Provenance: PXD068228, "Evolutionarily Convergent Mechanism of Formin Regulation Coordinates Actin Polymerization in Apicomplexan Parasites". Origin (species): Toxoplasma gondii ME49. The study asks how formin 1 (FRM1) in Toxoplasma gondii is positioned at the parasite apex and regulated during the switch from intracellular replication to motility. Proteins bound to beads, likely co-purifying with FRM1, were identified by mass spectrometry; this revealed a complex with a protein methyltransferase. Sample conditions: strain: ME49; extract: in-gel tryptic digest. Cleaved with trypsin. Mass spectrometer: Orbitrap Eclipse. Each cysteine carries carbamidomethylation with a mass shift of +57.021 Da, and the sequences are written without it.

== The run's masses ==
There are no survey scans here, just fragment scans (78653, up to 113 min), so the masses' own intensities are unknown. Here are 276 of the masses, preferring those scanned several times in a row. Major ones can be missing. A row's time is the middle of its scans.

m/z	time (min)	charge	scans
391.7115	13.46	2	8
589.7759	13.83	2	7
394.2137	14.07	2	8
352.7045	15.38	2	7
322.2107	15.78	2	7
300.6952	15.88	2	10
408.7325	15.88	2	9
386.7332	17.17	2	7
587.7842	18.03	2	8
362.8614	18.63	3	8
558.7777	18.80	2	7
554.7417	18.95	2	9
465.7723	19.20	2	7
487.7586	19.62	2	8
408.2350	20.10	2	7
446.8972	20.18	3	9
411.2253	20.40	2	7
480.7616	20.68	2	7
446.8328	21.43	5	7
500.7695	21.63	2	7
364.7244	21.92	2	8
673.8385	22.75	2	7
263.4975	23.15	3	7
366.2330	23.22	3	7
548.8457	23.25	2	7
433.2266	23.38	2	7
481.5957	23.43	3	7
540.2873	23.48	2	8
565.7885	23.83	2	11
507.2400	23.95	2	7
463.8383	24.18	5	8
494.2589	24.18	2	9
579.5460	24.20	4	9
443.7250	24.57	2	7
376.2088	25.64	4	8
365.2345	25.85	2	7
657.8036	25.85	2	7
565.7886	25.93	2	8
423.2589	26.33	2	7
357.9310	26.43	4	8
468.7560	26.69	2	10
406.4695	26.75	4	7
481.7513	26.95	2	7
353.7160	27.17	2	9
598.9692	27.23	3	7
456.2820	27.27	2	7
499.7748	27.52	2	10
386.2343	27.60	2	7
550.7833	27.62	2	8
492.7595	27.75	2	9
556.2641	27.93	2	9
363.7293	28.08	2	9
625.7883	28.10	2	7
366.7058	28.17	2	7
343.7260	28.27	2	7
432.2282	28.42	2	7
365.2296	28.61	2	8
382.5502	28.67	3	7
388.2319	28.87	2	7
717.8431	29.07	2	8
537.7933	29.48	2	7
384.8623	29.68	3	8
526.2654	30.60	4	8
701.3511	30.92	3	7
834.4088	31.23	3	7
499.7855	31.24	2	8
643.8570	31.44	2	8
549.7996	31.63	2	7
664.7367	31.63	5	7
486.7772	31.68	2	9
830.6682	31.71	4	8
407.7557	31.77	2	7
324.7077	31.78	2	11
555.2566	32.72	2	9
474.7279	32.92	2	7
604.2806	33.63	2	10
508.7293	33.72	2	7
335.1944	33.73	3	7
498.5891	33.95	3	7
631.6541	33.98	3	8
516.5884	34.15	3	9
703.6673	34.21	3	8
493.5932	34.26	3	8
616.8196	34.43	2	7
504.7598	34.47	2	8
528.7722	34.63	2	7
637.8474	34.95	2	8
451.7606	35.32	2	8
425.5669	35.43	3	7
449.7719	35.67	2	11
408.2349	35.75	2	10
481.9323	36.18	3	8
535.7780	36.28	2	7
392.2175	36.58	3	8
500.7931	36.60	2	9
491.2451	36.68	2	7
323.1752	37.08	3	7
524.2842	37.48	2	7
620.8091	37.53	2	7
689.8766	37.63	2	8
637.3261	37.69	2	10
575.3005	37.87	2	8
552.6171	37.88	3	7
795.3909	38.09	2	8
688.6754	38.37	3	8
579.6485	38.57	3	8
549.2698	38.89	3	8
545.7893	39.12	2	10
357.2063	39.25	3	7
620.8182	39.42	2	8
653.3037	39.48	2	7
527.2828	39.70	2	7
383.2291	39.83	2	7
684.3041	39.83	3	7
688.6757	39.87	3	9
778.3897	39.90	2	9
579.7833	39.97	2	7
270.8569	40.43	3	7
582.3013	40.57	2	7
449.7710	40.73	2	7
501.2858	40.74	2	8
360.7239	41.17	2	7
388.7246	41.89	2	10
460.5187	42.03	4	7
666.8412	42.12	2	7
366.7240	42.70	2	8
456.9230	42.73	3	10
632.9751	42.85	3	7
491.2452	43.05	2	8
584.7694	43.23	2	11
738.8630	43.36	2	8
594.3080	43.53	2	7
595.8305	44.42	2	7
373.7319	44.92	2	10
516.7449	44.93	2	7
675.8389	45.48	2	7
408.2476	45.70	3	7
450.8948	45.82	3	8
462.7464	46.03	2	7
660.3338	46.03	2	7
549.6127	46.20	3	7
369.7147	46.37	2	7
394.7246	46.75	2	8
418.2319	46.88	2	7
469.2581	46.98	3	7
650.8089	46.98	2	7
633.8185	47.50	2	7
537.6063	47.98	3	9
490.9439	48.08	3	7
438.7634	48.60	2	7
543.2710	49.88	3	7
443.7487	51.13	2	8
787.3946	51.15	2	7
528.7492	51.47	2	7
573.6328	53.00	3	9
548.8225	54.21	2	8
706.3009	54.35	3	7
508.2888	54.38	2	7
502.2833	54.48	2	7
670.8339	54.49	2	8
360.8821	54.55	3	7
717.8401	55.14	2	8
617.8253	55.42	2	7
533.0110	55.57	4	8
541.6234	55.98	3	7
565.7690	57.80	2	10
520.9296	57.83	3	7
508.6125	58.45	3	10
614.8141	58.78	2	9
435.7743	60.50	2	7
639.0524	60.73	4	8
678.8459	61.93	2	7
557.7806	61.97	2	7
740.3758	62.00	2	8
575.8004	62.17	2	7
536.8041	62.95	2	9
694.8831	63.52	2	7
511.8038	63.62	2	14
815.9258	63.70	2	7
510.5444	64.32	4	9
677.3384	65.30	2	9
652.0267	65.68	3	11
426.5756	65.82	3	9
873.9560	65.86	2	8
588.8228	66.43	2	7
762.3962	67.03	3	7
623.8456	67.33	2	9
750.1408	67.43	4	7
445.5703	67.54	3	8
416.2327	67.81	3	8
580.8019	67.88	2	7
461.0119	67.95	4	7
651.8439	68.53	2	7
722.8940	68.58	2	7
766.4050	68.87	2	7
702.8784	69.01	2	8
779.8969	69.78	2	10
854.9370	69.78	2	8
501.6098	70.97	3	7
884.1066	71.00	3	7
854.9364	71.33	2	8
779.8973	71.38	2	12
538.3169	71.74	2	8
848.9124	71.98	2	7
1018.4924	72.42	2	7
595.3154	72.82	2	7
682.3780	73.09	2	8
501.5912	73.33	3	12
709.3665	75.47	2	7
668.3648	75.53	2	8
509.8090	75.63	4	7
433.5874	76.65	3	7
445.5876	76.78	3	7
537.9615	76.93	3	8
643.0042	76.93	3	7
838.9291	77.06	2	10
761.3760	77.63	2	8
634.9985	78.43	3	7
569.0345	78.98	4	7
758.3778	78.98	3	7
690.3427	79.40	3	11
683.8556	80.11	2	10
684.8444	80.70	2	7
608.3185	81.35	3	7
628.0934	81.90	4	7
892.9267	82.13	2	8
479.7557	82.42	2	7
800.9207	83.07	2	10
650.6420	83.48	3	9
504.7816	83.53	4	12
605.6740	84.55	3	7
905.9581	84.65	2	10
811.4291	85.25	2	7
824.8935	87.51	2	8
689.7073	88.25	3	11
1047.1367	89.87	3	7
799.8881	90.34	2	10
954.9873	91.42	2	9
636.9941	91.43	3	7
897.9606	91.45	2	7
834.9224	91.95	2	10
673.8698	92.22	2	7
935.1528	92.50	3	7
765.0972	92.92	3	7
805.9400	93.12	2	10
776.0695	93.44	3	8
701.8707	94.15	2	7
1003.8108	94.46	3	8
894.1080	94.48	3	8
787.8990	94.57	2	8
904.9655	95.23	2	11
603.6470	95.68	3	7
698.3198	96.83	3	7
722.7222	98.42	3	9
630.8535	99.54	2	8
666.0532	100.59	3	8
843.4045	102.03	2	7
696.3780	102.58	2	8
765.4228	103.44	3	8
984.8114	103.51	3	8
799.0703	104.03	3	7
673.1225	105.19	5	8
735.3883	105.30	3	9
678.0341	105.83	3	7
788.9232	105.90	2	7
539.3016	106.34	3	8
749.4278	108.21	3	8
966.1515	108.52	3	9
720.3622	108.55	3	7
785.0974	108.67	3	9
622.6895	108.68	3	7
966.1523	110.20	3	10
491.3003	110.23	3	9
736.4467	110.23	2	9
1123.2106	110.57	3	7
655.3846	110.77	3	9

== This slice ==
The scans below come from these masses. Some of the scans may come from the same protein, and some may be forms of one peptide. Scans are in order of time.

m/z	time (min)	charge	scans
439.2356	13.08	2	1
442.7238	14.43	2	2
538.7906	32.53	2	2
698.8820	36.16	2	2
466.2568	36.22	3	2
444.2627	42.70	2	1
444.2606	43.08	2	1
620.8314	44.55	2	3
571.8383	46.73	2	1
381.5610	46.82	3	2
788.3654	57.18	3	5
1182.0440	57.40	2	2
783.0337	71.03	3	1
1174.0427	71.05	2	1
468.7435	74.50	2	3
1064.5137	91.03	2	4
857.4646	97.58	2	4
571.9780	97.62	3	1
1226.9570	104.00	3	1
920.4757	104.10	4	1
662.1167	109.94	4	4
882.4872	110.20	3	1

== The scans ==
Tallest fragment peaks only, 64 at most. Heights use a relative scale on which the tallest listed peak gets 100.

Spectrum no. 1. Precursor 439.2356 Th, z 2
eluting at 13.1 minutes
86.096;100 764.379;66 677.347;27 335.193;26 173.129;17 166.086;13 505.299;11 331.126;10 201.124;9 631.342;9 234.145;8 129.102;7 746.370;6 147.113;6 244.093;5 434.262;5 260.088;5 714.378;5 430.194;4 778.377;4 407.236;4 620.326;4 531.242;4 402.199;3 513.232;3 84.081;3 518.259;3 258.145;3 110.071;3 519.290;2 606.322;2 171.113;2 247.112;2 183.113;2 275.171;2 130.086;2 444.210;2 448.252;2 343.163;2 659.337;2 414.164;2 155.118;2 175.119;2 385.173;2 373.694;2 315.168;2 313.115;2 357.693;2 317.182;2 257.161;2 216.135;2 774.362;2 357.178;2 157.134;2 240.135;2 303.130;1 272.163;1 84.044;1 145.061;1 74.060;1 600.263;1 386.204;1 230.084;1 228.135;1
Assignment: ISGDAVTSK [0.99]
Source protein: Helicase associated domain (Ha2) protein (TGME49_318440, A0A125YMN8)
Explained peaks:
- immonium T, 74.060
- immonium K-NH3, 84.081
- immonium L/I, 86.096
- y1-H2O+, 129.102
- y1-NH3+, 130.086
- internal SG, 145.061
- y1+, 147.113
- internal AV, 171.113
- a2+, 173.129
- b2-H2O+, 183.113
- b2+, 201.124
- y2-H2O+, 216.135
- y2+, 234.145
- b3-H2O+, 240.135
- internal GDA, 244.093
- b3+, 258.145
- internal SGD, 260.088
- internal AVT, 272.163
- y3-H2O+, 317.182
- internal SGDA, 331.126
- y3+, 335.193
- internal GDAV, 343.163
- y4+, 434.262
- b5+, 444.210
- y5+, 505.299
- y6+, 620.326
- y7-H2O+, 659.337
- y7+, 677.347
- y8-H2O+, 746.370
- y8+, 764.379

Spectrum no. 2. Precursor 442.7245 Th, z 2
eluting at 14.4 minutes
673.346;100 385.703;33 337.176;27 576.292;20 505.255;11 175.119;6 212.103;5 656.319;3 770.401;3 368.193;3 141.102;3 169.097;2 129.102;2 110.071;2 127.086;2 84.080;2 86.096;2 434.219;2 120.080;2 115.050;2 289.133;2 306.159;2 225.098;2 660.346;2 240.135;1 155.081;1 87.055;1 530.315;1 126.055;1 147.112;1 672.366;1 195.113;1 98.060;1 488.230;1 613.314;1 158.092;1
Assignment: GGPPAAQMR [0.99]
Source protein: Helicase associated domain (Ha2) protein (TGME49_318440, A0A125YMN8)
Explained peaks:
- a2+, 87.055
- b2+, 115.050
- internal GP-CO, 127.086
- internal PA-CO, 141.102
- internal GP, 155.081
- y1-NH3+, 158.092
- internal PA, 169.097
- y1+, 175.119
- internal PP, 195.113
- b3+, 212.103
- internal PAA, 240.135
- y2-NH3+, 289.133
- y2+, 306.159
- y6++, 337.176
- internal PAAQ, 368.193
- y7++, 385.703
- y3+, 434.219
- y4-NH3+, 488.230
- y4+, 505.255
- y5+, 576.292
- y6-NH3+, 656.319
- y6+, 673.346
- y7+, 770.401

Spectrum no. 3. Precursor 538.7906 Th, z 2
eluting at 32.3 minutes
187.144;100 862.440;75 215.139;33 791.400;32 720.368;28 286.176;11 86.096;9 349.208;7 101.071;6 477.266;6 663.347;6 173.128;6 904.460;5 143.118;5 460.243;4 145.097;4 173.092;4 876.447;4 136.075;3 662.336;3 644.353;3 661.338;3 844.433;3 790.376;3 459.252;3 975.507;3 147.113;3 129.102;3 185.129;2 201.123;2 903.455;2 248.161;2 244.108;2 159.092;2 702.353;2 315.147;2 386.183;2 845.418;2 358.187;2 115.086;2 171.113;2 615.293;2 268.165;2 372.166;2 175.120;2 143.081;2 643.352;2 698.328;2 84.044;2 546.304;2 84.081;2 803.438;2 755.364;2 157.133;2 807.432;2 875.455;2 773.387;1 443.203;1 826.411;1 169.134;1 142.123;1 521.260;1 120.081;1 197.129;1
Assignment: TLAAGWQTTK [0.99]
Source protein: Helicase associated domain (Ha2) protein (TGME49_318440, A0A125YMN8)
Explained peaks:
- immonium Q-NH3, 84.044
- immonium K-NH3, 84.081
- immonium L/I, 86.096
- immonium Q, 101.071
- internal AA-CO, 115.086
- y1-H2O+, 129.102
- internal AA, 143.081
- y1+, 147.113
- internal LA-CO, 157.133
- immonium W, 159.092
- internal LA, 185.129
- a2+, 187.144
- b2-H2O+, 197.129
- b2+, 215.139
- internal GW, 244.108
- y2+, 248.161
- b3-H2O+, 268.165
- b3+, 286.176
- internal WQ, 315.147
- y3+, 349.208
- internal GWQ, 372.166
- internal AAGW, 386.183
- internal AGWQ, 443.203
- y4-H2O+, 459.252
- y4-NH3+, 460.243
- y4+, 477.266
- y5+, 663.347
- y6-H2O+, 702.353
- y6+, 720.368
- y7+, 791.400
- y8-H2O+, 844.433
- y8-NH3+, 845.418
- y8+, 862.440

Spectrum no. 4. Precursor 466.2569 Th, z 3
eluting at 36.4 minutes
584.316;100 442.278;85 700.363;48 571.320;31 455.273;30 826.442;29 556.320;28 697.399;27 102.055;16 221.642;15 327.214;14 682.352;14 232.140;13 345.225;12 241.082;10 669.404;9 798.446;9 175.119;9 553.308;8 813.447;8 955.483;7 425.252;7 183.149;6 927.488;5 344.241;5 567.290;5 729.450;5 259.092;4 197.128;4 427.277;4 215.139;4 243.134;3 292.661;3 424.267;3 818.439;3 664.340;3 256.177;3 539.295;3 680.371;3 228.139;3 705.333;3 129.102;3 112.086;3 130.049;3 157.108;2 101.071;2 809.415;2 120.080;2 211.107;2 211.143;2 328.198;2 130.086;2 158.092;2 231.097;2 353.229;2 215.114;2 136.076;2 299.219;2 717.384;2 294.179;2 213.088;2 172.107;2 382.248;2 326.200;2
Assignment: RVAQELEEPLGR [0.99]
Source protein: Helicase associated domain (Ha2) protein (TGME49_318440, A0A125YMN8)
Explained peaks:
- immonium Q, 101.071
- immonium E, 102.055
- immonium R-NH3, 112.086
- b2-NH3++, 120.080
- y1-H2O+, 157.108
- y1-NH3+, 158.092
- y1+, 175.119
- internal PL-CO, 183.149
- internal PL, 211.143
- y2-NH3+, 215.114
- internal EL-CO, 215.139
- y4++, 221.642
- b4++, 228.139
- internal EE-CO, 231.097
- y2+, 232.140
- internal EE-H2O, 241.082
- internal EL, 243.134
- b2+, 256.177
- internal EE, 259.092
- b5++, 292.661
- a3+, 299.219
- b3+, 327.214
- y3-NH3+, 328.198
- y3+, 345.225
- y4-H2O+, 424.267
- y4-NH3+, 425.252
- a4+, 427.277
- y4+, 442.278
- b4+, 455.273
- y5-H2O+, 553.308
- a5+, 556.320
- b5-NH3+, 567.290
- y5+, 571.320
- b5+, 584.316
- a6+, 669.404
- b6-NH3+, 680.371
- y6-H2O+, 682.352
- b6+, 697.399
- y6+, 700.363
- a7+, 798.446
- b7-NH3+, 809.415
- y7+, 813.447
- b7+, 826.442
- a8+, 927.488
- b8+, 955.483

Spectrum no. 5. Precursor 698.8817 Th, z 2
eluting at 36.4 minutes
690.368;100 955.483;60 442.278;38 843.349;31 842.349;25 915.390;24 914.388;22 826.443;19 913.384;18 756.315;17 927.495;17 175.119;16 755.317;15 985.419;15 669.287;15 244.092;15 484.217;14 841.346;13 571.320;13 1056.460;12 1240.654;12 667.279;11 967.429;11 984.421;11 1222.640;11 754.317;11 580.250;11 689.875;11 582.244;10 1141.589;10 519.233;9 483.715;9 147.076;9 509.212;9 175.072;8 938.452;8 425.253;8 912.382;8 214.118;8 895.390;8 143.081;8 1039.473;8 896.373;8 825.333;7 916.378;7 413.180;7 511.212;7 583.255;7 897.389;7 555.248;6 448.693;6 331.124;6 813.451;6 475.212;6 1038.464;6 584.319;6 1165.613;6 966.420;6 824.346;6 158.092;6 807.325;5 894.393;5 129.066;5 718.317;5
The same neutral mass as scan 4, at another charge and at about the same time. Recurring here: that scan's b5+, b7+, b8+, y1+, y4+, y5+ and y7+.
Assignment: RVAQELEEPLGR [0.99]
Source protein: Helicase associated domain (Ha2) protein (TGME49_318440, A0A125YMN8)
Explained peaks:
- y1-NH3+, 158.092
- y1+, 175.119
- y4-NH3+, 425.253
- y4+, 442.278
- y5+, 571.320
- b5+, 584.319
- prec-H2O++, 689.875
- prec-NH3++, 690.368
- y7+, 813.451
- b7+, 826.443
- a8+, 927.495
- b8-NH3+, 938.452
- b8+, 955.483
- y10+, 1141.589
- b10+, 1165.613
- b11+, 1222.640
- y11+, 1240.654

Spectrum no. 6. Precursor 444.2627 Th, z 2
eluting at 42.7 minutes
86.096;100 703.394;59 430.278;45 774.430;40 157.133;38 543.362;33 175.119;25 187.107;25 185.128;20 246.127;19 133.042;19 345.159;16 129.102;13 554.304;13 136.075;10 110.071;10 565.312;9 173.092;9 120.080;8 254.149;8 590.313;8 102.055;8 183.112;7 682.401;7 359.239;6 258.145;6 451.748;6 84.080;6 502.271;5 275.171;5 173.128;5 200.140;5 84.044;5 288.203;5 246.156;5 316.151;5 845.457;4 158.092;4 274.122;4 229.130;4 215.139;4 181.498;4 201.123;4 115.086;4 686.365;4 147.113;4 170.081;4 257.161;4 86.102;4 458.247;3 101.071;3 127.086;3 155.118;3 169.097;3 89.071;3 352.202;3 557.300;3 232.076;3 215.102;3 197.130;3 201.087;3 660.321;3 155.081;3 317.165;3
Assignment: LACIALAR [0.99]
Source protein: Helicase associated domain (Ha2) protein (TGME49_318440, A0A125YMN8)
Explained peaks:
- immonium L/I, 86.096
- immonium C(cam), 133.042
- a2+, 157.133
- y1-NH3+, 158.092
- y1+, 175.119
- b2+, 185.128
- y2-NH3+, 229.130
- internal AC, 232.076
- internal CI-CO, 246.127
- y2+, 246.156
- internal CI, 274.122
- a3+, 317.165
- b3+, 345.159
- y6++, 352.202
- y3+, 359.239
- y4+, 430.278
- b4+, 458.247
- y5+, 543.362
- y6-NH3+, 686.365
- y6+, 703.394
- y7+, 774.430

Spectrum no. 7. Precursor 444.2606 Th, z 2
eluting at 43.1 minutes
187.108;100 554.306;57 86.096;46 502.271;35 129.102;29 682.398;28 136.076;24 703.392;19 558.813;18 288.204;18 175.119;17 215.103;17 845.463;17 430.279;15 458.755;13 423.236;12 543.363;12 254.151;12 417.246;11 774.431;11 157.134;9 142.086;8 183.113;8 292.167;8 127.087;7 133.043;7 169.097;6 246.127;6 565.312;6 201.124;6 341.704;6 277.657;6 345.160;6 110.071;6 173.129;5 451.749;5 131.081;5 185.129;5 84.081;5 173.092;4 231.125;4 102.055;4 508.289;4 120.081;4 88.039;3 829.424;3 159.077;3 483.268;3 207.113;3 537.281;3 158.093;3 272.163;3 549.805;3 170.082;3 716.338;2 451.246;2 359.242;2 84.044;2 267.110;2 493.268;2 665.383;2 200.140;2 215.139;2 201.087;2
The same precursor as scan 6 and at about the same time. The peaks in common include that scan's b2+, b3+, y1+, y3+, y4+, y5+, y6+ and y7+.
Assignment: LACIALAR [0.99]
Source protein: Helicase associated domain (Ha2) protein (TGME49_318440, A0A125YMN8)
Explained peaks:
- immonium L/I, 86.096
- immonium C(cam), 133.043
- a2+, 157.134
- y1-NH3+, 158.093
- y1+, 175.119
- b2+, 185.129
- b3+, 345.160
- y3+, 359.242
- y4+, 430.279
- y5+, 543.363
- y6+, 703.392
- y7+, 774.431
Probably mixed in: DVLSAYKHELR/3 at m/z 444.24, with b2+ 215.103, y2+ 288.204, y3+ 417.246, y4+ 554.306, y5+ 682.398, y6+ 845.463

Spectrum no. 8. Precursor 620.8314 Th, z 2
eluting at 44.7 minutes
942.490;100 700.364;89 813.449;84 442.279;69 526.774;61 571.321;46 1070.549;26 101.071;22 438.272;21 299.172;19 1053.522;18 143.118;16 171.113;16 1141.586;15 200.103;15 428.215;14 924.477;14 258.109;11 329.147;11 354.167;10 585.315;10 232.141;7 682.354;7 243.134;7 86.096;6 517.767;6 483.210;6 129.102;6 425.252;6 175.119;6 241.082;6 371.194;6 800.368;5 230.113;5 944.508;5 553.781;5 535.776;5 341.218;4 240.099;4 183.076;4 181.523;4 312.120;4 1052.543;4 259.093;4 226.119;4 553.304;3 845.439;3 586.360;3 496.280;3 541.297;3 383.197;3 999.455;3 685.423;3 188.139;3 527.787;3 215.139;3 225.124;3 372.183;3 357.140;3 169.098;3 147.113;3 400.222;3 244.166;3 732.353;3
Against scan 5, this peptide measures about 156.10 Da lighter. Shared peaks include that scan's y1+, y4+, y5+, y7+ and y10+. Moved by the same mass: that scan's b5+ to 428.215 (b4+ here).
Assignment: VAQELEEPLGR [0.99]
Source protein: Helicase associated domain (Ha2) protein (TGME49_318440, A0A125YMN8)
Explained peaks:
- immonium L/I, 86.096
- immonium Q, 101.071
- a2+, 143.118
- b2+, 171.113
- y1+, 175.119
- internal AQ, 200.103
- internal EL-CO, 215.139
- internal EL-H2O, 225.124
- internal QE-CO, 230.113
- y2+, 232.141
- internal QE-H2O, 240.099
- internal EE-H2O, 241.082
- internal EL, 243.134
- internal QE, 258.109
- internal EE, 259.093
- b3+, 299.172
- internal AQE, 329.147
- internal QEL, 371.194
- a4+, 400.222
- y4-NH3+, 425.252
- b4+, 428.215
- y4+, 442.279
- y9-H2O++, 526.774
- y9++, 535.776
- b5+, 541.297
- y5-H2O+, 553.304
- y5+, 571.321
- y6-H2O+, 682.354
- y6+, 700.364
- y7+, 813.449
- y8-H2O+, 924.477
- y8+, 942.490
- y9-H2O+, 1052.543
- y9-NH3+, 1053.522
- y9+, 1070.549
- y10+, 1141.586

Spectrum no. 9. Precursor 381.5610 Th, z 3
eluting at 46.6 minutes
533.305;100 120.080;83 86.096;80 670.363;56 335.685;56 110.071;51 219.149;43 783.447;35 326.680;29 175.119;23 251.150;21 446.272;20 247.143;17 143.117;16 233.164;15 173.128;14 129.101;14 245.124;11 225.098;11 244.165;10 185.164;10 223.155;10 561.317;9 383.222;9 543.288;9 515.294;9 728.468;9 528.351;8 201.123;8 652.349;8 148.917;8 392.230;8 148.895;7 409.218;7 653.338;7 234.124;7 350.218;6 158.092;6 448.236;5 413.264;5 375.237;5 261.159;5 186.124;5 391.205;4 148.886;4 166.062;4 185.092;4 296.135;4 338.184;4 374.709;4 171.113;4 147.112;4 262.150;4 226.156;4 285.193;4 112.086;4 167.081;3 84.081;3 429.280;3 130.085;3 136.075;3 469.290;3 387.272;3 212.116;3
Assignment: IFVLHSAISR [0.99]
Source protein: Helicase associated domain (Ha2) protein (TGME49_318440, A0A125YMN8)
Explained peaks:
- immonium L/I, 86.096
- immonium H, 110.071
- immonium R-NH3, 112.086
- immonium F, 120.080
- y1-NH3+, 158.092
- internal IS-CO, 173.128
- y1+, 175.119
- internal IS, 201.123
- internal FV-CO, 219.149
- internal LH-CO, 223.155
- internal HS, 225.098
- a2+, 233.164
- y2-NH3+, 245.124
- internal FV, 247.143
- internal LH, 251.150
- b2+, 261.159
- y2+, 262.150
- internal HSA, 296.135
- y6-H2O++, 326.680
- y6++, 335.685
- internal LHS, 338.184
- internal VLH, 350.218
- y3+, 375.237
- y7-H2O++, 383.222
- y7++, 392.230
- internal LHSA, 409.218
- y4+, 446.272
- y9++, 515.294
- y5+, 533.305
- y6-H2O+, 652.349
- y6-NH3+, 653.338
- y6+, 670.363
- y7+, 783.447

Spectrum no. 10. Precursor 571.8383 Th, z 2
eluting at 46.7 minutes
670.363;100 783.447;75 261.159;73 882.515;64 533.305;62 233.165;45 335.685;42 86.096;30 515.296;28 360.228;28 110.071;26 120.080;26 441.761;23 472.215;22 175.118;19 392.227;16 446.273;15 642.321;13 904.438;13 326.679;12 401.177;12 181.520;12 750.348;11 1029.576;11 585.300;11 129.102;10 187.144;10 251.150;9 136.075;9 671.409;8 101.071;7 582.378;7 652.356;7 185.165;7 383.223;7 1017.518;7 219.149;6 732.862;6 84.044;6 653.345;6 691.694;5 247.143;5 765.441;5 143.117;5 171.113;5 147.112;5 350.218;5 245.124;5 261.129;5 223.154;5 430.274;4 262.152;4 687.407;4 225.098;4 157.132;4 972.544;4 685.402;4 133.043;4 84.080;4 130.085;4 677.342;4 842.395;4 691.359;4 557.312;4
The same neutral mass as scan 9, in a different charge state and at about the same time. The peaks in common include scan 9's y2+, y4+, y5+, y6+, y6++, y7+, y7++ and y9++.
Assignment: IFVLHSAISR [0.99]
Source protein: Helicase associated domain (Ha2) protein (TGME49_318440, A0A125YMN8)
Explained peaks:
- immonium L/I, 86.096
- immonium H, 110.071
- immonium F, 120.080
- y1+, 175.118
- internal FV-CO, 219.149
- internal LH-CO, 223.154
- internal HS, 225.098
- a2+, 233.165
- y2-NH3+, 245.124
- internal FV, 247.143
- internal LH, 251.150
- b2+, 261.159
- y2+, 262.152
- y6-H2O++, 326.679
- y6++, 335.685
- internal VLH, 350.218
- b3+, 360.228
- y7-H2O++, 383.223
- y7++, 392.227
- y8++, 441.761
- y4+, 446.273
- y9++, 515.296
- y5+, 533.305
- y6-H2O+, 652.356
- y6+, 670.363
- y7-H2O+, 765.441
- y7+, 783.447
- y8+, 882.515
- y9+, 1029.576

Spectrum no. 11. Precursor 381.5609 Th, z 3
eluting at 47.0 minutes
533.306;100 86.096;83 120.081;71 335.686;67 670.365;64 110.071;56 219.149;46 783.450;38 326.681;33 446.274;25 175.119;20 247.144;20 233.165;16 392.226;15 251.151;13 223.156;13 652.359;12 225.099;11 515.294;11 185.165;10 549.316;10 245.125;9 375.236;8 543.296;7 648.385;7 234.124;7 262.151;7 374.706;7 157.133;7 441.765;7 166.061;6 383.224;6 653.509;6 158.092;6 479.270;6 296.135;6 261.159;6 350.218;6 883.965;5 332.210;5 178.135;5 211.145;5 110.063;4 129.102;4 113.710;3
The same precursor as scan 9 and at about the same time. The peaks in common include scan 9's y3+, y4+, y5+, y6+, y6++, y7+, y7++ and y9++.
Assignment: IFVLHSAISR [0.99]
Source protein: Helicase associated domain (Ha2) protein (TGME49_318440, A0A125YMN8)
Explained peaks:
- immonium L/I, 86.096
- immonium H, 110.071
- immonium F, 120.081
- y1-NH3+, 158.092
- y1+, 175.119
- internal FV-CO, 219.149
- internal LH-CO, 223.156
- internal HS, 225.099
- a2+, 233.165
- y2-NH3+, 245.125
- internal FV, 247.144
- internal LH, 251.151
- b2+, 261.159
- y2+, 262.151
- internal HSA, 296.135
- y6-H2O++, 326.681
- y6++, 335.686
- internal VLH, 350.218
- y3+, 375.236
- y7-H2O++, 383.224
- y7++, 392.226
- y8++, 441.765
- y4+, 446.274
- y9++, 515.294
- y5+, 533.306
- y6-H2O+, 652.359
- y6+, 670.365
- y7+, 783.450

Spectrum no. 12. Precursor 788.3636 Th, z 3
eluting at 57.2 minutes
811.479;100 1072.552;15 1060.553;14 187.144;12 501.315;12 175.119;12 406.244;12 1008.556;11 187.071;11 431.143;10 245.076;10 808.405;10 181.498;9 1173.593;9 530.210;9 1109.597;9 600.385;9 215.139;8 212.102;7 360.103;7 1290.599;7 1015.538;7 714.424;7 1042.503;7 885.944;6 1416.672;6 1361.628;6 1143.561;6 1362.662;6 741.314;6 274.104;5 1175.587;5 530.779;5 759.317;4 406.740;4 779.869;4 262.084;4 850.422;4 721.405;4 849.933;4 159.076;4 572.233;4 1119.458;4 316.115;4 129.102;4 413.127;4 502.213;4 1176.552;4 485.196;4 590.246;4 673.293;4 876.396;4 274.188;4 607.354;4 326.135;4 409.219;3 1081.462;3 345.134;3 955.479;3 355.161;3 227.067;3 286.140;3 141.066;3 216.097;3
Assignment: ADEDVAGTSTGDATGGM[+15.9949]PNVNLVR [0.99]
Source protein: Helicase associated domain (Ha2) protein (TGME49_318440, A0A125YMN8)
Explained peaks:
- a2+, 159.076
- y1+, 175.119
- b2+, 187.071
- internal PN, 212.102
- internal TGG, 216.097
- internal DE-H2O, 227.067
- internal DE, 245.076
- internal GGM[+15.9949], 262.084
- internal TGD, 274.104
- y2+, 274.188
- internal DVA, 286.140
- b3+, 316.115
- internal DED, 360.103
- y7++, 406.244
- b4-H2O+, 413.127
- b4+, 431.143
- y4+, 501.315
- a5+, 502.213
- b5+, 530.210
- y5+, 600.385
- y6+, 714.424
- b8-H2O+, 741.314
- b8+, 759.317
- y7+, 811.479
- y10-CH4SO+, 1008.556
- y9+, 1015.538
- y10+, 1072.552
- b12+, 1119.458
- y11+, 1173.593
Probably mixed in: TIADDPNQNVVSFR/2 at m/z 788.39, with b2+ 215.139, y3+ 409.219, y5+ 607.354, y6+ 721.405, y9+ 1060.553, y10+ 1175.587

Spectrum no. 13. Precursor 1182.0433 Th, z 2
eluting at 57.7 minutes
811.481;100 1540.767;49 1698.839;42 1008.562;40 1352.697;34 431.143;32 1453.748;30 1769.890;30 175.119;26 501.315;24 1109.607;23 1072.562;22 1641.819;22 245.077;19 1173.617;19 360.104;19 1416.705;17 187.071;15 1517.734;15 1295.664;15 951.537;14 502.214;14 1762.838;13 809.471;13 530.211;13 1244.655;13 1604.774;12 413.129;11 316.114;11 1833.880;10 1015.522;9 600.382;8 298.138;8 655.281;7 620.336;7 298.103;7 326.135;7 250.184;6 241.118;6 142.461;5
The same neutral mass as scan 12, at another charge. Recurring here: scan 12's b5+, y1+, y4+, y5+, y7+, y9+, y10+ and y11+.
Assignment: ADEDVAGTSTGDATGGM[+15.9949]PNVNLVR [0.99]
Source protein: Helicase associated domain (Ha2) protein (TGME49_318440, A0A125YMN8)
Explained peaks:
- y1+, 175.119
- b2+, 187.071
- internal DE, 245.077
- b3-H2O+, 298.103
- b3+, 316.114
- internal DED, 360.104
- b4-H2O+, 413.129
- b4+, 431.143
- y4+, 501.315
- a5+, 502.214
- b5+, 530.211
- y5+, 600.382
- y7+, 811.481
- y9-CH4SO+, 951.537
- y10-CH4SO+, 1008.562
- y9+, 1015.522
- y10+, 1072.562
- y11-CH4SO+, 1109.607
- y11+, 1173.617
- y12+, 1244.655
- y14-CH4SO+, 1352.697
- y14+, 1416.705
- y15-CH4SO+, 1453.748
- y15+, 1517.734
- y16-CH4SO+, 1540.767
- y16+, 1604.774
- y17-CH4SO+, 1641.819
- y18-CH4SO+, 1698.839
- y18+, 1762.838
- y19-CH4SO+, 1769.890
- y19+, 1833.880

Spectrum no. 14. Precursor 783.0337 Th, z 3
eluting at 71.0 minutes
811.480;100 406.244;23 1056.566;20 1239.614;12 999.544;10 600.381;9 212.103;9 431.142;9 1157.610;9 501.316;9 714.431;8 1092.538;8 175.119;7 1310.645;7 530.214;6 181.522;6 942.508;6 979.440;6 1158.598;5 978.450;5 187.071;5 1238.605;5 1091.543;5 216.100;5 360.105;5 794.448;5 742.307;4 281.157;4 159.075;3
Against scan 12, the neutral mass is about 15.99 Da lighter. Shared peaks include that scan's b4+, b5+, y1+, y4+, y5+, y6+, y7+ and y7++. Moved by the same mass: that scan's y9+ to 999.544, y10+ to 1056.566, y11+ to 1157.610.
Assignment: ADEDVAGTSTGDATGGMPNVNLVR [0.99]
Source protein: Helicase associated domain (Ha2) protein (TGME49_318440, A0A125YMN8)
Explained peaks:
- a2+, 159.075
- y1+, 175.119
- b2+, 187.071
- internal PN, 212.103
- internal TGG, 216.100
- internal DED, 360.105
- y7++, 406.244
- b4+, 431.142
- y4+, 501.316
- b5+, 530.214
- y5+, 600.381
- y6+, 714.431
- y7-NH3+, 794.448
- y7+, 811.480
- y9+, 999.544
- y10+, 1056.566
- y11+, 1157.610

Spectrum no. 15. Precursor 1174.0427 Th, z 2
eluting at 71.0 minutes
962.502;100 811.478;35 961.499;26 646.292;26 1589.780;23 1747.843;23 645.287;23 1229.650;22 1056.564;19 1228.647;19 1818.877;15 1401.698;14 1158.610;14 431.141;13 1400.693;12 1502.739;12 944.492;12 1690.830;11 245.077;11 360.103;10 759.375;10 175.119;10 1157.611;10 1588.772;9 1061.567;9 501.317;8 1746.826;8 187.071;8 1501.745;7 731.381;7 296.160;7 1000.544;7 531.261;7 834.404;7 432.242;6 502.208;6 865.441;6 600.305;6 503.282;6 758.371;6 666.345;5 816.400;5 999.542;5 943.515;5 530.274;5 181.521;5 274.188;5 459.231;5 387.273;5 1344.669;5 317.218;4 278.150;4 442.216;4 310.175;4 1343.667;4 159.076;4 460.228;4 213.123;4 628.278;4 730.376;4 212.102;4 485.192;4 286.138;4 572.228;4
The same neutral mass as scan 14, in a different charge state and at about the same time. Recurring here: that scan's b2+, b4+, y1+, y4+, y7+, y9+, y10+ and y11+.
Assignment: ADEDVAGTSTGDATGGMPNVNLVR [0.99]
Source protein: Helicase associated domain (Ha2) protein (TGME49_318440, A0A125YMN8)
Explained peaks:
- a2+, 159.076
- y1+, 175.119
- b2+, 187.071
- y2+, 274.188
- internal DVA, 286.138
- internal DED, 360.103
- y3+, 387.273
- b4+, 431.141
- y4+, 501.317
- y7+, 811.478
- y9+, 999.542
- y10+, 1056.564
- y11+, 1157.611
- y11+ isotope, 1158.610
- y12+, 1228.647
- y12+ isotope, 1229.650
- y13+, 1343.667
- y13+ isotope, 1344.669
- y14+, 1400.693
- y14+ isotope, 1401.698
- y15+, 1501.745
- y15+ isotope, 1502.739
- y16+, 1588.772

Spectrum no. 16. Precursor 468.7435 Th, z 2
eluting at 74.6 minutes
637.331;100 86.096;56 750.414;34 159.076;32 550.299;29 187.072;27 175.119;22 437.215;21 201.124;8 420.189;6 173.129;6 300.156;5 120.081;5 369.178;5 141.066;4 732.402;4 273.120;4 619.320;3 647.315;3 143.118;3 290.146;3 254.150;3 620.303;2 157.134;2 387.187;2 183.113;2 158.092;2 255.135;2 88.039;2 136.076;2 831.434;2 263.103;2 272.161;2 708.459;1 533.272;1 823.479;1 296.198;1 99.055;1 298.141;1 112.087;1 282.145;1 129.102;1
Assignment: DALSLFDR [0.99]
Source protein: Helicase associated domain (Ha2) protein (TGME49_318440, A0A125YMN8)
Explained peaks:
- immonium L/I, 86.096
- a1+, 88.039
- immonium R-NH3, 112.087
- immonium F, 120.081
- y1-NH3+, 158.092
- a2+, 159.076
- internal LS-CO, 173.129
- y1+, 175.119
- internal LS-H2O, 183.113
- b2+, 187.072
- internal LS, 201.124
- internal FD, 263.103
- a3+, 272.161
- y2-NH3+, 273.120
- b3-H2O+, 282.145
- y2+, 290.146
- b3+, 300.156
- b4-H2O+, 369.178
- b4+, 387.187
- y3-NH3+, 420.189
- y3+, 437.215
- y4-NH3+, 533.272
- y4+, 550.299
- y5-H2O+, 619.320
- y5-NH3+, 620.303
- y5+, 637.331
- y6-H2O+, 732.402
- y6+, 750.414

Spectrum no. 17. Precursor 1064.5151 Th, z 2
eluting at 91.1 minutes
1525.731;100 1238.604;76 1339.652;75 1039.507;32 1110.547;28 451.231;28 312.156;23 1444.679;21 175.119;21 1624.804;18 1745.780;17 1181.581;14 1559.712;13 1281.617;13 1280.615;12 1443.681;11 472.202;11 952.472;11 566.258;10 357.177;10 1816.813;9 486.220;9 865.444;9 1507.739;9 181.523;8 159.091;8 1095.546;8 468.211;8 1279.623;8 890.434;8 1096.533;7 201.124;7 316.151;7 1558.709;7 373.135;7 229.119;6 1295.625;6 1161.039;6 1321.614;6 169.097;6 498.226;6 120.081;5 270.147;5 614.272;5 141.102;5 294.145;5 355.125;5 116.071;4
Assignment: LDSSTVWTGAASSSLVDFER [0.99]
Source protein: Helicase associated domain (Ha2) protein (TGME49_318440, A0A125YMN8)
Explained peaks:
- immonium F, 120.081
- immonium W, 159.091
- y1+, 175.119
- a2+, 201.124
- b2+, 229.119
- b3+, 316.151
- y3+, 451.231
- b5-H2O+, 486.220
- y4+, 566.258
- y7+, 865.444
- b8+, 890.434
- y8+, 952.472
- y9+, 1039.507
- y10+, 1110.547
- y11+, 1181.581
- y12+, 1238.604
- y13+, 1339.652
- y14+, 1525.731
- y15+, 1624.804

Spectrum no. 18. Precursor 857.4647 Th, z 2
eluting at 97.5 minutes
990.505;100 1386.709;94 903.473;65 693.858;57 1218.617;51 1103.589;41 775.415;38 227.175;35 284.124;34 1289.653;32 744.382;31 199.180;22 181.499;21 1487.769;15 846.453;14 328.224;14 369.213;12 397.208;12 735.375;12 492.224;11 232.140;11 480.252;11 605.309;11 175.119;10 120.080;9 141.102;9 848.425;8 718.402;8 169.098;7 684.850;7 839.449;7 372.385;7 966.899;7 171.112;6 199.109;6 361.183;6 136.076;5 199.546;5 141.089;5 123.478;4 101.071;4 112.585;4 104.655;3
Assignment: LLTPADLSGAGLLMEGR [0.99]
Source protein: Helicase associated domain (Ha2) protein (TGME49_318440, A0A125YMN8)
Explained peaks:
- internal PA-CO, 141.102
- internal PA, 169.098
- internal GL, 171.112
- y1+, 175.119
- internal TP, 199.109
- a2+, 199.180
- b2+, 227.175
- y2+, 232.140
- internal PAD, 284.124
- b3+, 328.224
- y3+, 361.183
- internal PADL, 397.208
- y4+, 492.224
- y5+, 605.309
- y14-H2O++, 684.850
- y14++, 693.858
- y15-H2O++, 735.375
- y15++, 744.382
- y7+, 775.415
- y8+, 846.453
- y9+, 903.473
- y10+, 990.505
- y11+, 1103.589
- y12+, 1218.617
- y13+, 1289.653
- y14+, 1386.709

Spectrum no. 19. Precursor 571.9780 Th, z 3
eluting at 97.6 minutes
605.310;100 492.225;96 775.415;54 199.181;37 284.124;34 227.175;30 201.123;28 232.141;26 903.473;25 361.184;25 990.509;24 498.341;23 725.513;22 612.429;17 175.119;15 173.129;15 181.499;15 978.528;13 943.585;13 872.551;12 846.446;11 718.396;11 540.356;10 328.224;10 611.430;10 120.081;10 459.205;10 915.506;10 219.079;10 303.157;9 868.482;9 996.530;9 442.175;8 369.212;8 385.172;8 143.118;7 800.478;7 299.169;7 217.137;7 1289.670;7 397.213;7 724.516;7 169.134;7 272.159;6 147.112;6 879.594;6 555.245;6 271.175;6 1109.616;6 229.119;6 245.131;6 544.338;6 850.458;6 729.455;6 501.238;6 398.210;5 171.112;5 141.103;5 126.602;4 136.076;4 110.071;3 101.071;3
Same neutral mass as scan 18, at another charge and at about the same time. The peaks in common include scan 18's y3+, y4+, y5+, y7+, y8+, y9+, y10+ and y13+.
Assignment: LLTPADLSGAGLLMEGR [0.99]
Source protein: Helicase associated domain (Ha2) protein (TGME49_318440, A0A125YMN8)
Explained peaks:
- internal GL-CO, 143.118
- internal GL, 171.112
- internal LS-CO, 173.129
- y1+, 175.119
- a2+, 199.181
- internal LS, 201.123
- internal LM-CO, 217.137
- b2+, 227.175
- internal DL, 229.119
- y2+, 232.141
- internal LM, 245.131
- internal PAD, 284.124
- internal GAGL, 299.169
- y5++, 303.157
- b3+, 328.224
- y3+, 361.184
- internal TPAD, 385.172
- y4+, 492.225
- y5+, 605.310
- y6+, 718.396
- y7+, 775.415
- y8+, 846.446
- b9-H2O+, 850.458
- b9+, 868.482
- y9+, 903.473
- b11-H2O+, 978.528
- y10+, 990.509
- b11+, 996.530
- b12+, 1109.616
- y13+, 1289.670

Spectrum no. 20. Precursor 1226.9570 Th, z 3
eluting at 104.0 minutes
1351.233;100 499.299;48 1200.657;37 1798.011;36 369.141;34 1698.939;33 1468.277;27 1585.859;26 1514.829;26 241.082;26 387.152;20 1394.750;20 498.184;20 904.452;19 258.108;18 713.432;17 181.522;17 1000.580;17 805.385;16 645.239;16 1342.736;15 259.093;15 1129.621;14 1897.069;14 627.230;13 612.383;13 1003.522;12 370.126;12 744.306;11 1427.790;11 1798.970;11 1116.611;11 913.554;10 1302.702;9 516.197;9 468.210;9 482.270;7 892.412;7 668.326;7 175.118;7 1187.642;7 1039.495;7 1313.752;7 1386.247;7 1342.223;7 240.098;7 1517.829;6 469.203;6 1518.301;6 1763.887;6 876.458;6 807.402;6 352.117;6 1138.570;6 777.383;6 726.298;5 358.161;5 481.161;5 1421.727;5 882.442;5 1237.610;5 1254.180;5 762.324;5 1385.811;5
Assignment: EEQEEVFSPPASDTVHVVLASNIAESSLTLPQVR [0.99]
Source protein: Helicase associated domain (Ha2) protein (TGME49_318440, A0A125YMN8)
Explained peaks:
- y1+, 175.118
- internal EQ-H2O, 240.098
- b2-H2O+, 241.082
- internal EQ, 258.108
- b2+, 259.093
- internal EEV, 358.161
- b3-H2O+, 369.141
- b3-NH3+, 370.126
- b3+, 387.152
- internal PPASD, 468.210
- y4-NH3+, 482.270
- b4-H2O+, 498.184
- y4+, 499.299
- b4+, 516.197
- y5+, 612.383
- b5-H2O+, 627.230
- b5+, 645.239
- y6+, 713.432
- b6-H2O+, 726.298
- b6+, 744.306
- y8+, 913.554
- y9+, 1000.580
- y10+, 1129.621
- y11+, 1200.657
- y24++, 1254.180
- y25++, 1302.702
- y12+, 1313.752
- y26-H2O++, 1342.223
- y26-H2O++ isotope, 1342.736
- y26++, 1351.233
- y27-NH3++, 1386.247
- y27++, 1394.750
- y13+, 1427.790
- y28++, 1468.277
- y14+, 1514.829
- y29++, 1517.829
- y15+, 1585.859
- y16+, 1698.939
- y17+, 1798.011
- y18+, 1897.069

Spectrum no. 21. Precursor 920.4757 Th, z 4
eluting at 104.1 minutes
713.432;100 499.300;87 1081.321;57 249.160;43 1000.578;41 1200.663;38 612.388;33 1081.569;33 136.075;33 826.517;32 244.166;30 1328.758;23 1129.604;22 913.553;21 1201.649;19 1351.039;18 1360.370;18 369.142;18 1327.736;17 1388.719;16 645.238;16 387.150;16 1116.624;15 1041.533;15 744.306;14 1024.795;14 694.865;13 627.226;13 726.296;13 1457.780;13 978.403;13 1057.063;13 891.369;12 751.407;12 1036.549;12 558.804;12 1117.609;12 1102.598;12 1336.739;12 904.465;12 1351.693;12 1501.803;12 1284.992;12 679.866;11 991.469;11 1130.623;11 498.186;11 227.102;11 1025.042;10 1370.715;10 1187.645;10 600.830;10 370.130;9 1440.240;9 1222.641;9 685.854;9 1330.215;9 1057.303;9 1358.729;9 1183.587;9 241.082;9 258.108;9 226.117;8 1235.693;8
Same neutral mass as scan 20, in a different charge state and at about the same time. Shared peaks include scan 20's b6+, y4+, y5+, y6+, y8+, y9+, y10+ and y11+.
Assignment: EEQEEVFSPPASDTVHVVLASNIAESSLTLPQVR [0.90]
Source protein: Helicase associated domain (Ha2) protein (TGME49_318440, A0A125YMN8)
Explained peaks:
- b2-H2O+, 241.082
- internal EQ, 258.108
- b3-H2O+, 369.142
- b3-NH3+, 370.130
- b3+, 387.150
- b4-H2O+, 498.186
- y4+, 499.300
- y11++, 600.830
- y5+, 612.388
- b5-H2O+, 627.226
- b5+, 645.238
- y6+, 713.432
- b6-H2O+, 726.296
- b6+, 744.306
- y7+, 826.517
- b7+, 891.369
- y8+, 913.553
- b8+, 978.403
- y9+, 1000.578
- y21++, 1117.609
- y10+, 1129.604
- y11+, 1200.663

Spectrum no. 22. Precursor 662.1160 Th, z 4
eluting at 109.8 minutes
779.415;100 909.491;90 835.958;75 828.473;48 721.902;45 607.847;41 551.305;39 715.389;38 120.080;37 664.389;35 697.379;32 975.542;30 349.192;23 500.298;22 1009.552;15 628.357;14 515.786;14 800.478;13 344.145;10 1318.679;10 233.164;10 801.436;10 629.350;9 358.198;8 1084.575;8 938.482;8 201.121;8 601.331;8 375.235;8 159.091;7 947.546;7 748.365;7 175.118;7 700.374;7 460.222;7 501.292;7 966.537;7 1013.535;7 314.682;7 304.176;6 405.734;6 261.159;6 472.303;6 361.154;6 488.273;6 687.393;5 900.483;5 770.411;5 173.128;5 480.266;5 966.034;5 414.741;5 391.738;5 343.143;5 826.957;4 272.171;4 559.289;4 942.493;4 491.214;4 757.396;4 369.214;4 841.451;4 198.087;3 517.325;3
Assignment: RFPVQSLFLDDLLAATTRPESLR [0.99]
Source protein: Helicase associated domain (Ha2) protein (TGME49_318440, A0A125YMN8)
Explained peaks:
- immonium F, 120.080
- y1+, 175.118
- b3++, 201.121
- internal LF-CO, 233.164
- internal LF, 261.159
- b2+, 304.176
- b5++, 314.682
- internal LDD, 344.145
- b6-H2O++, 349.192
- b6++, 358.198
- y3+, 375.235
- b7-H2O++, 405.734
- b7++, 414.741
- a4+, 472.303
- y8++, 480.266
- b8++, 488.273
- internal FLDD, 491.214
- b4+, 500.298
- y9++, 515.786
- y10++, 551.305
- y5+, 601.331
- y11++, 607.847
- b5+, 628.357
- y12++, 664.389
- a6+, 687.393
- b6-H2O+, 697.379
- b6+, 715.389
- y13++, 721.902
- y14-H2O++, 770.411
- y14++, 779.415
- a7+, 800.478
- y15-H2O++, 826.957
- b7+, 828.473
- y15++, 835.958
- y7-NH3+, 841.451
- y16-H2O++, 900.483
- y16++, 909.491
- y8-NH3+, 942.493
- a8+, 947.546
- y17++, 966.034
- y17++ isotope, 966.537
- b8+, 975.542
- y18++, 1009.552
- y9-NH3+, 1013.535
- y10-NH3+, 1084.575
- b11+, 1318.679

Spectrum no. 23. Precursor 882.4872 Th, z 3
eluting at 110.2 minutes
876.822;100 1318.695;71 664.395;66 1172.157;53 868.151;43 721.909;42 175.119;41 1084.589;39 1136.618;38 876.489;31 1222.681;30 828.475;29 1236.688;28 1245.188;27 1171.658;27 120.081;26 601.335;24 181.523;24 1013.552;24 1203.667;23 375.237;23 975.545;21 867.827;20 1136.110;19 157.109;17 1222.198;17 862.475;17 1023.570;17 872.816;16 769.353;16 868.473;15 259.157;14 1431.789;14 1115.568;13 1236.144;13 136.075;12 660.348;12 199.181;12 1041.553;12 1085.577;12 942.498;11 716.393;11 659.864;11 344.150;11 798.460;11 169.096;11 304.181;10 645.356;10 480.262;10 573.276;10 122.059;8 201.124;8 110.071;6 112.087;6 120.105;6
The same neutral mass as scan 22, in a different charge state and at about the same time. Shared peaks include that scan's b8+, b11+, y1+, y3+, y5+, y8++, y12++ and y13++.
Assignment: RFPVQSLFLDDLLAATTRPESLR [0.99]
Source protein: Helicase associated domain (Ha2) protein (TGME49_318440, A0A125YMN8)
Explained peaks:
- immonium R-NH3, 112.087
- immonium F, 120.081
- y1-H2O+, 157.109
- y1+, 175.119
- b3++, 201.124
- b2+, 304.181
- internal LDD, 344.150
- y3+, 375.237
- y8++, 480.262
- y5+, 601.335
- y12++, 664.395
- b12++, 716.393
- y13++, 721.909
- b7+, 828.475
- prec-H2O+++, 876.489
- prec-NH3+++, 876.822
- y8-NH3+, 942.498
- b8+, 975.545
- y9-NH3+, 1013.552
- y10-NH3+, 1084.589
- b20++, 1136.110
- b20++ isotope, 1136.618
- y21++, 1171.658
- y21++ isotope, 1172.157
- b10+, 1203.667
- y22-NH3++, 1236.688
- y22++, 1245.188
- b11+, 1318.695
- b12+, 1431.789

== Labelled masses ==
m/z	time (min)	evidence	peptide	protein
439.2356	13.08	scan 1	ISGDAVTSK	Helicase associated domain (Ha2) protein (A0A125YMN8)
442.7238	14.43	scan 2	GGPPAAQMR	Helicase associated domain (Ha2) protein (A0A125YMN8)
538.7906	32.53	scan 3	TLAAGWQTTK	Helicase associated domain (Ha2) protein (A0A125YMN8)
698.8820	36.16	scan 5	RVAQELEEPLGR	Helicase associated domain (Ha2) protein (A0A125YMN8)
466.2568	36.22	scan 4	RVAQELEEPLGR	Helicase associated domain (Ha2) protein (A0A125YMN8)
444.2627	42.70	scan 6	LACIALAR	Helicase associated domain (Ha2) protein (A0A125YMN8)
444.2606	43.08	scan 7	LACIALAR	Helicase associated domain (Ha2) protein (A0A125YMN8)
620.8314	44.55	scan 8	VAQELEEPLGR	Helicase associated domain (Ha2) protein (A0A125YMN8)
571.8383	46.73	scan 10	IFVLHSAISR	Helicase associated domain (Ha2) protein (A0A125YMN8)
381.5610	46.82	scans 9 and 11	IFVLHSAISR	Helicase associated domain (Ha2) protein (A0A125YMN8)
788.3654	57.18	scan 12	ADEDVAGTSTGDATGGM[+15.9949]PNVNLVR	Helicase associated domain (Ha2) protein (A0A125YMN8)
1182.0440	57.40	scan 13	ADEDVAGTSTGDATGGM[+15.9949]PNVNLVR	Helicase associated domain (Ha2) protein (A0A125YMN8)
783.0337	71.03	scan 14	ADEDVAGTSTGDATGGMPNVNLVR	Helicase associated domain (Ha2) protein (A0A125YMN8)
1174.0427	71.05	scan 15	ADEDVAGTSTGDATGGMPNVNLVR	Helicase associated domain (Ha2) protein (A0A125YMN8)
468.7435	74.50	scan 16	DALSLFDR	Helicase associated domain (Ha2) protein (A0A125YMN8)
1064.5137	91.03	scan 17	LDSSTVWTGAASSSLVDFER	Helicase associated domain (Ha2) protein (A0A125YMN8)
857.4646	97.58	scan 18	LLTPADLSGAGLLMEGR	Helicase associated domain (Ha2) protein (A0A125YMN8)
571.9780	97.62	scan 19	LLTPADLSGAGLLMEGR	Helicase associated domain (Ha2) protein (A0A125YMN8)
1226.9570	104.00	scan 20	EEQEEVFSPPASDTVHVVLASNIAESSLTLPQVR	Helicase associated domain (Ha2) protein (A0A125YMN8)
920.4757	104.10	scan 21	EEQEEVFSPPASDTVHVVLASNIAESSLTLPQVR	Helicase associated domain (Ha2) protein (A0A125YMN8)
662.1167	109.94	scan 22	RFPVQSLFLDDLLAATTRPESLR	Helicase associated domain (Ha2) protein (A0A125YMN8)
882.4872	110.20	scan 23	RFPVQSLFLDDLLAATTRPESLR	Helicase associated domain (Ha2) protein (A0A125YMN8)

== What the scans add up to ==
- Scans 1, 2, 3, 4, 5, 6, 7, 8, 9, 10, 11, 12, 13, 14, 15, 16, 17, 18, 19, 20, 21, 22 and 23: 13 peptides of Helicase associated domain (Ha2) protein (TGME49_318440, A0A125YMN8). These scans cover residues 354-373, 379-387, 480-502, 505-545, 555-564, 568-575, 593-601, 665-684 and 714-757 of its 2234 residues.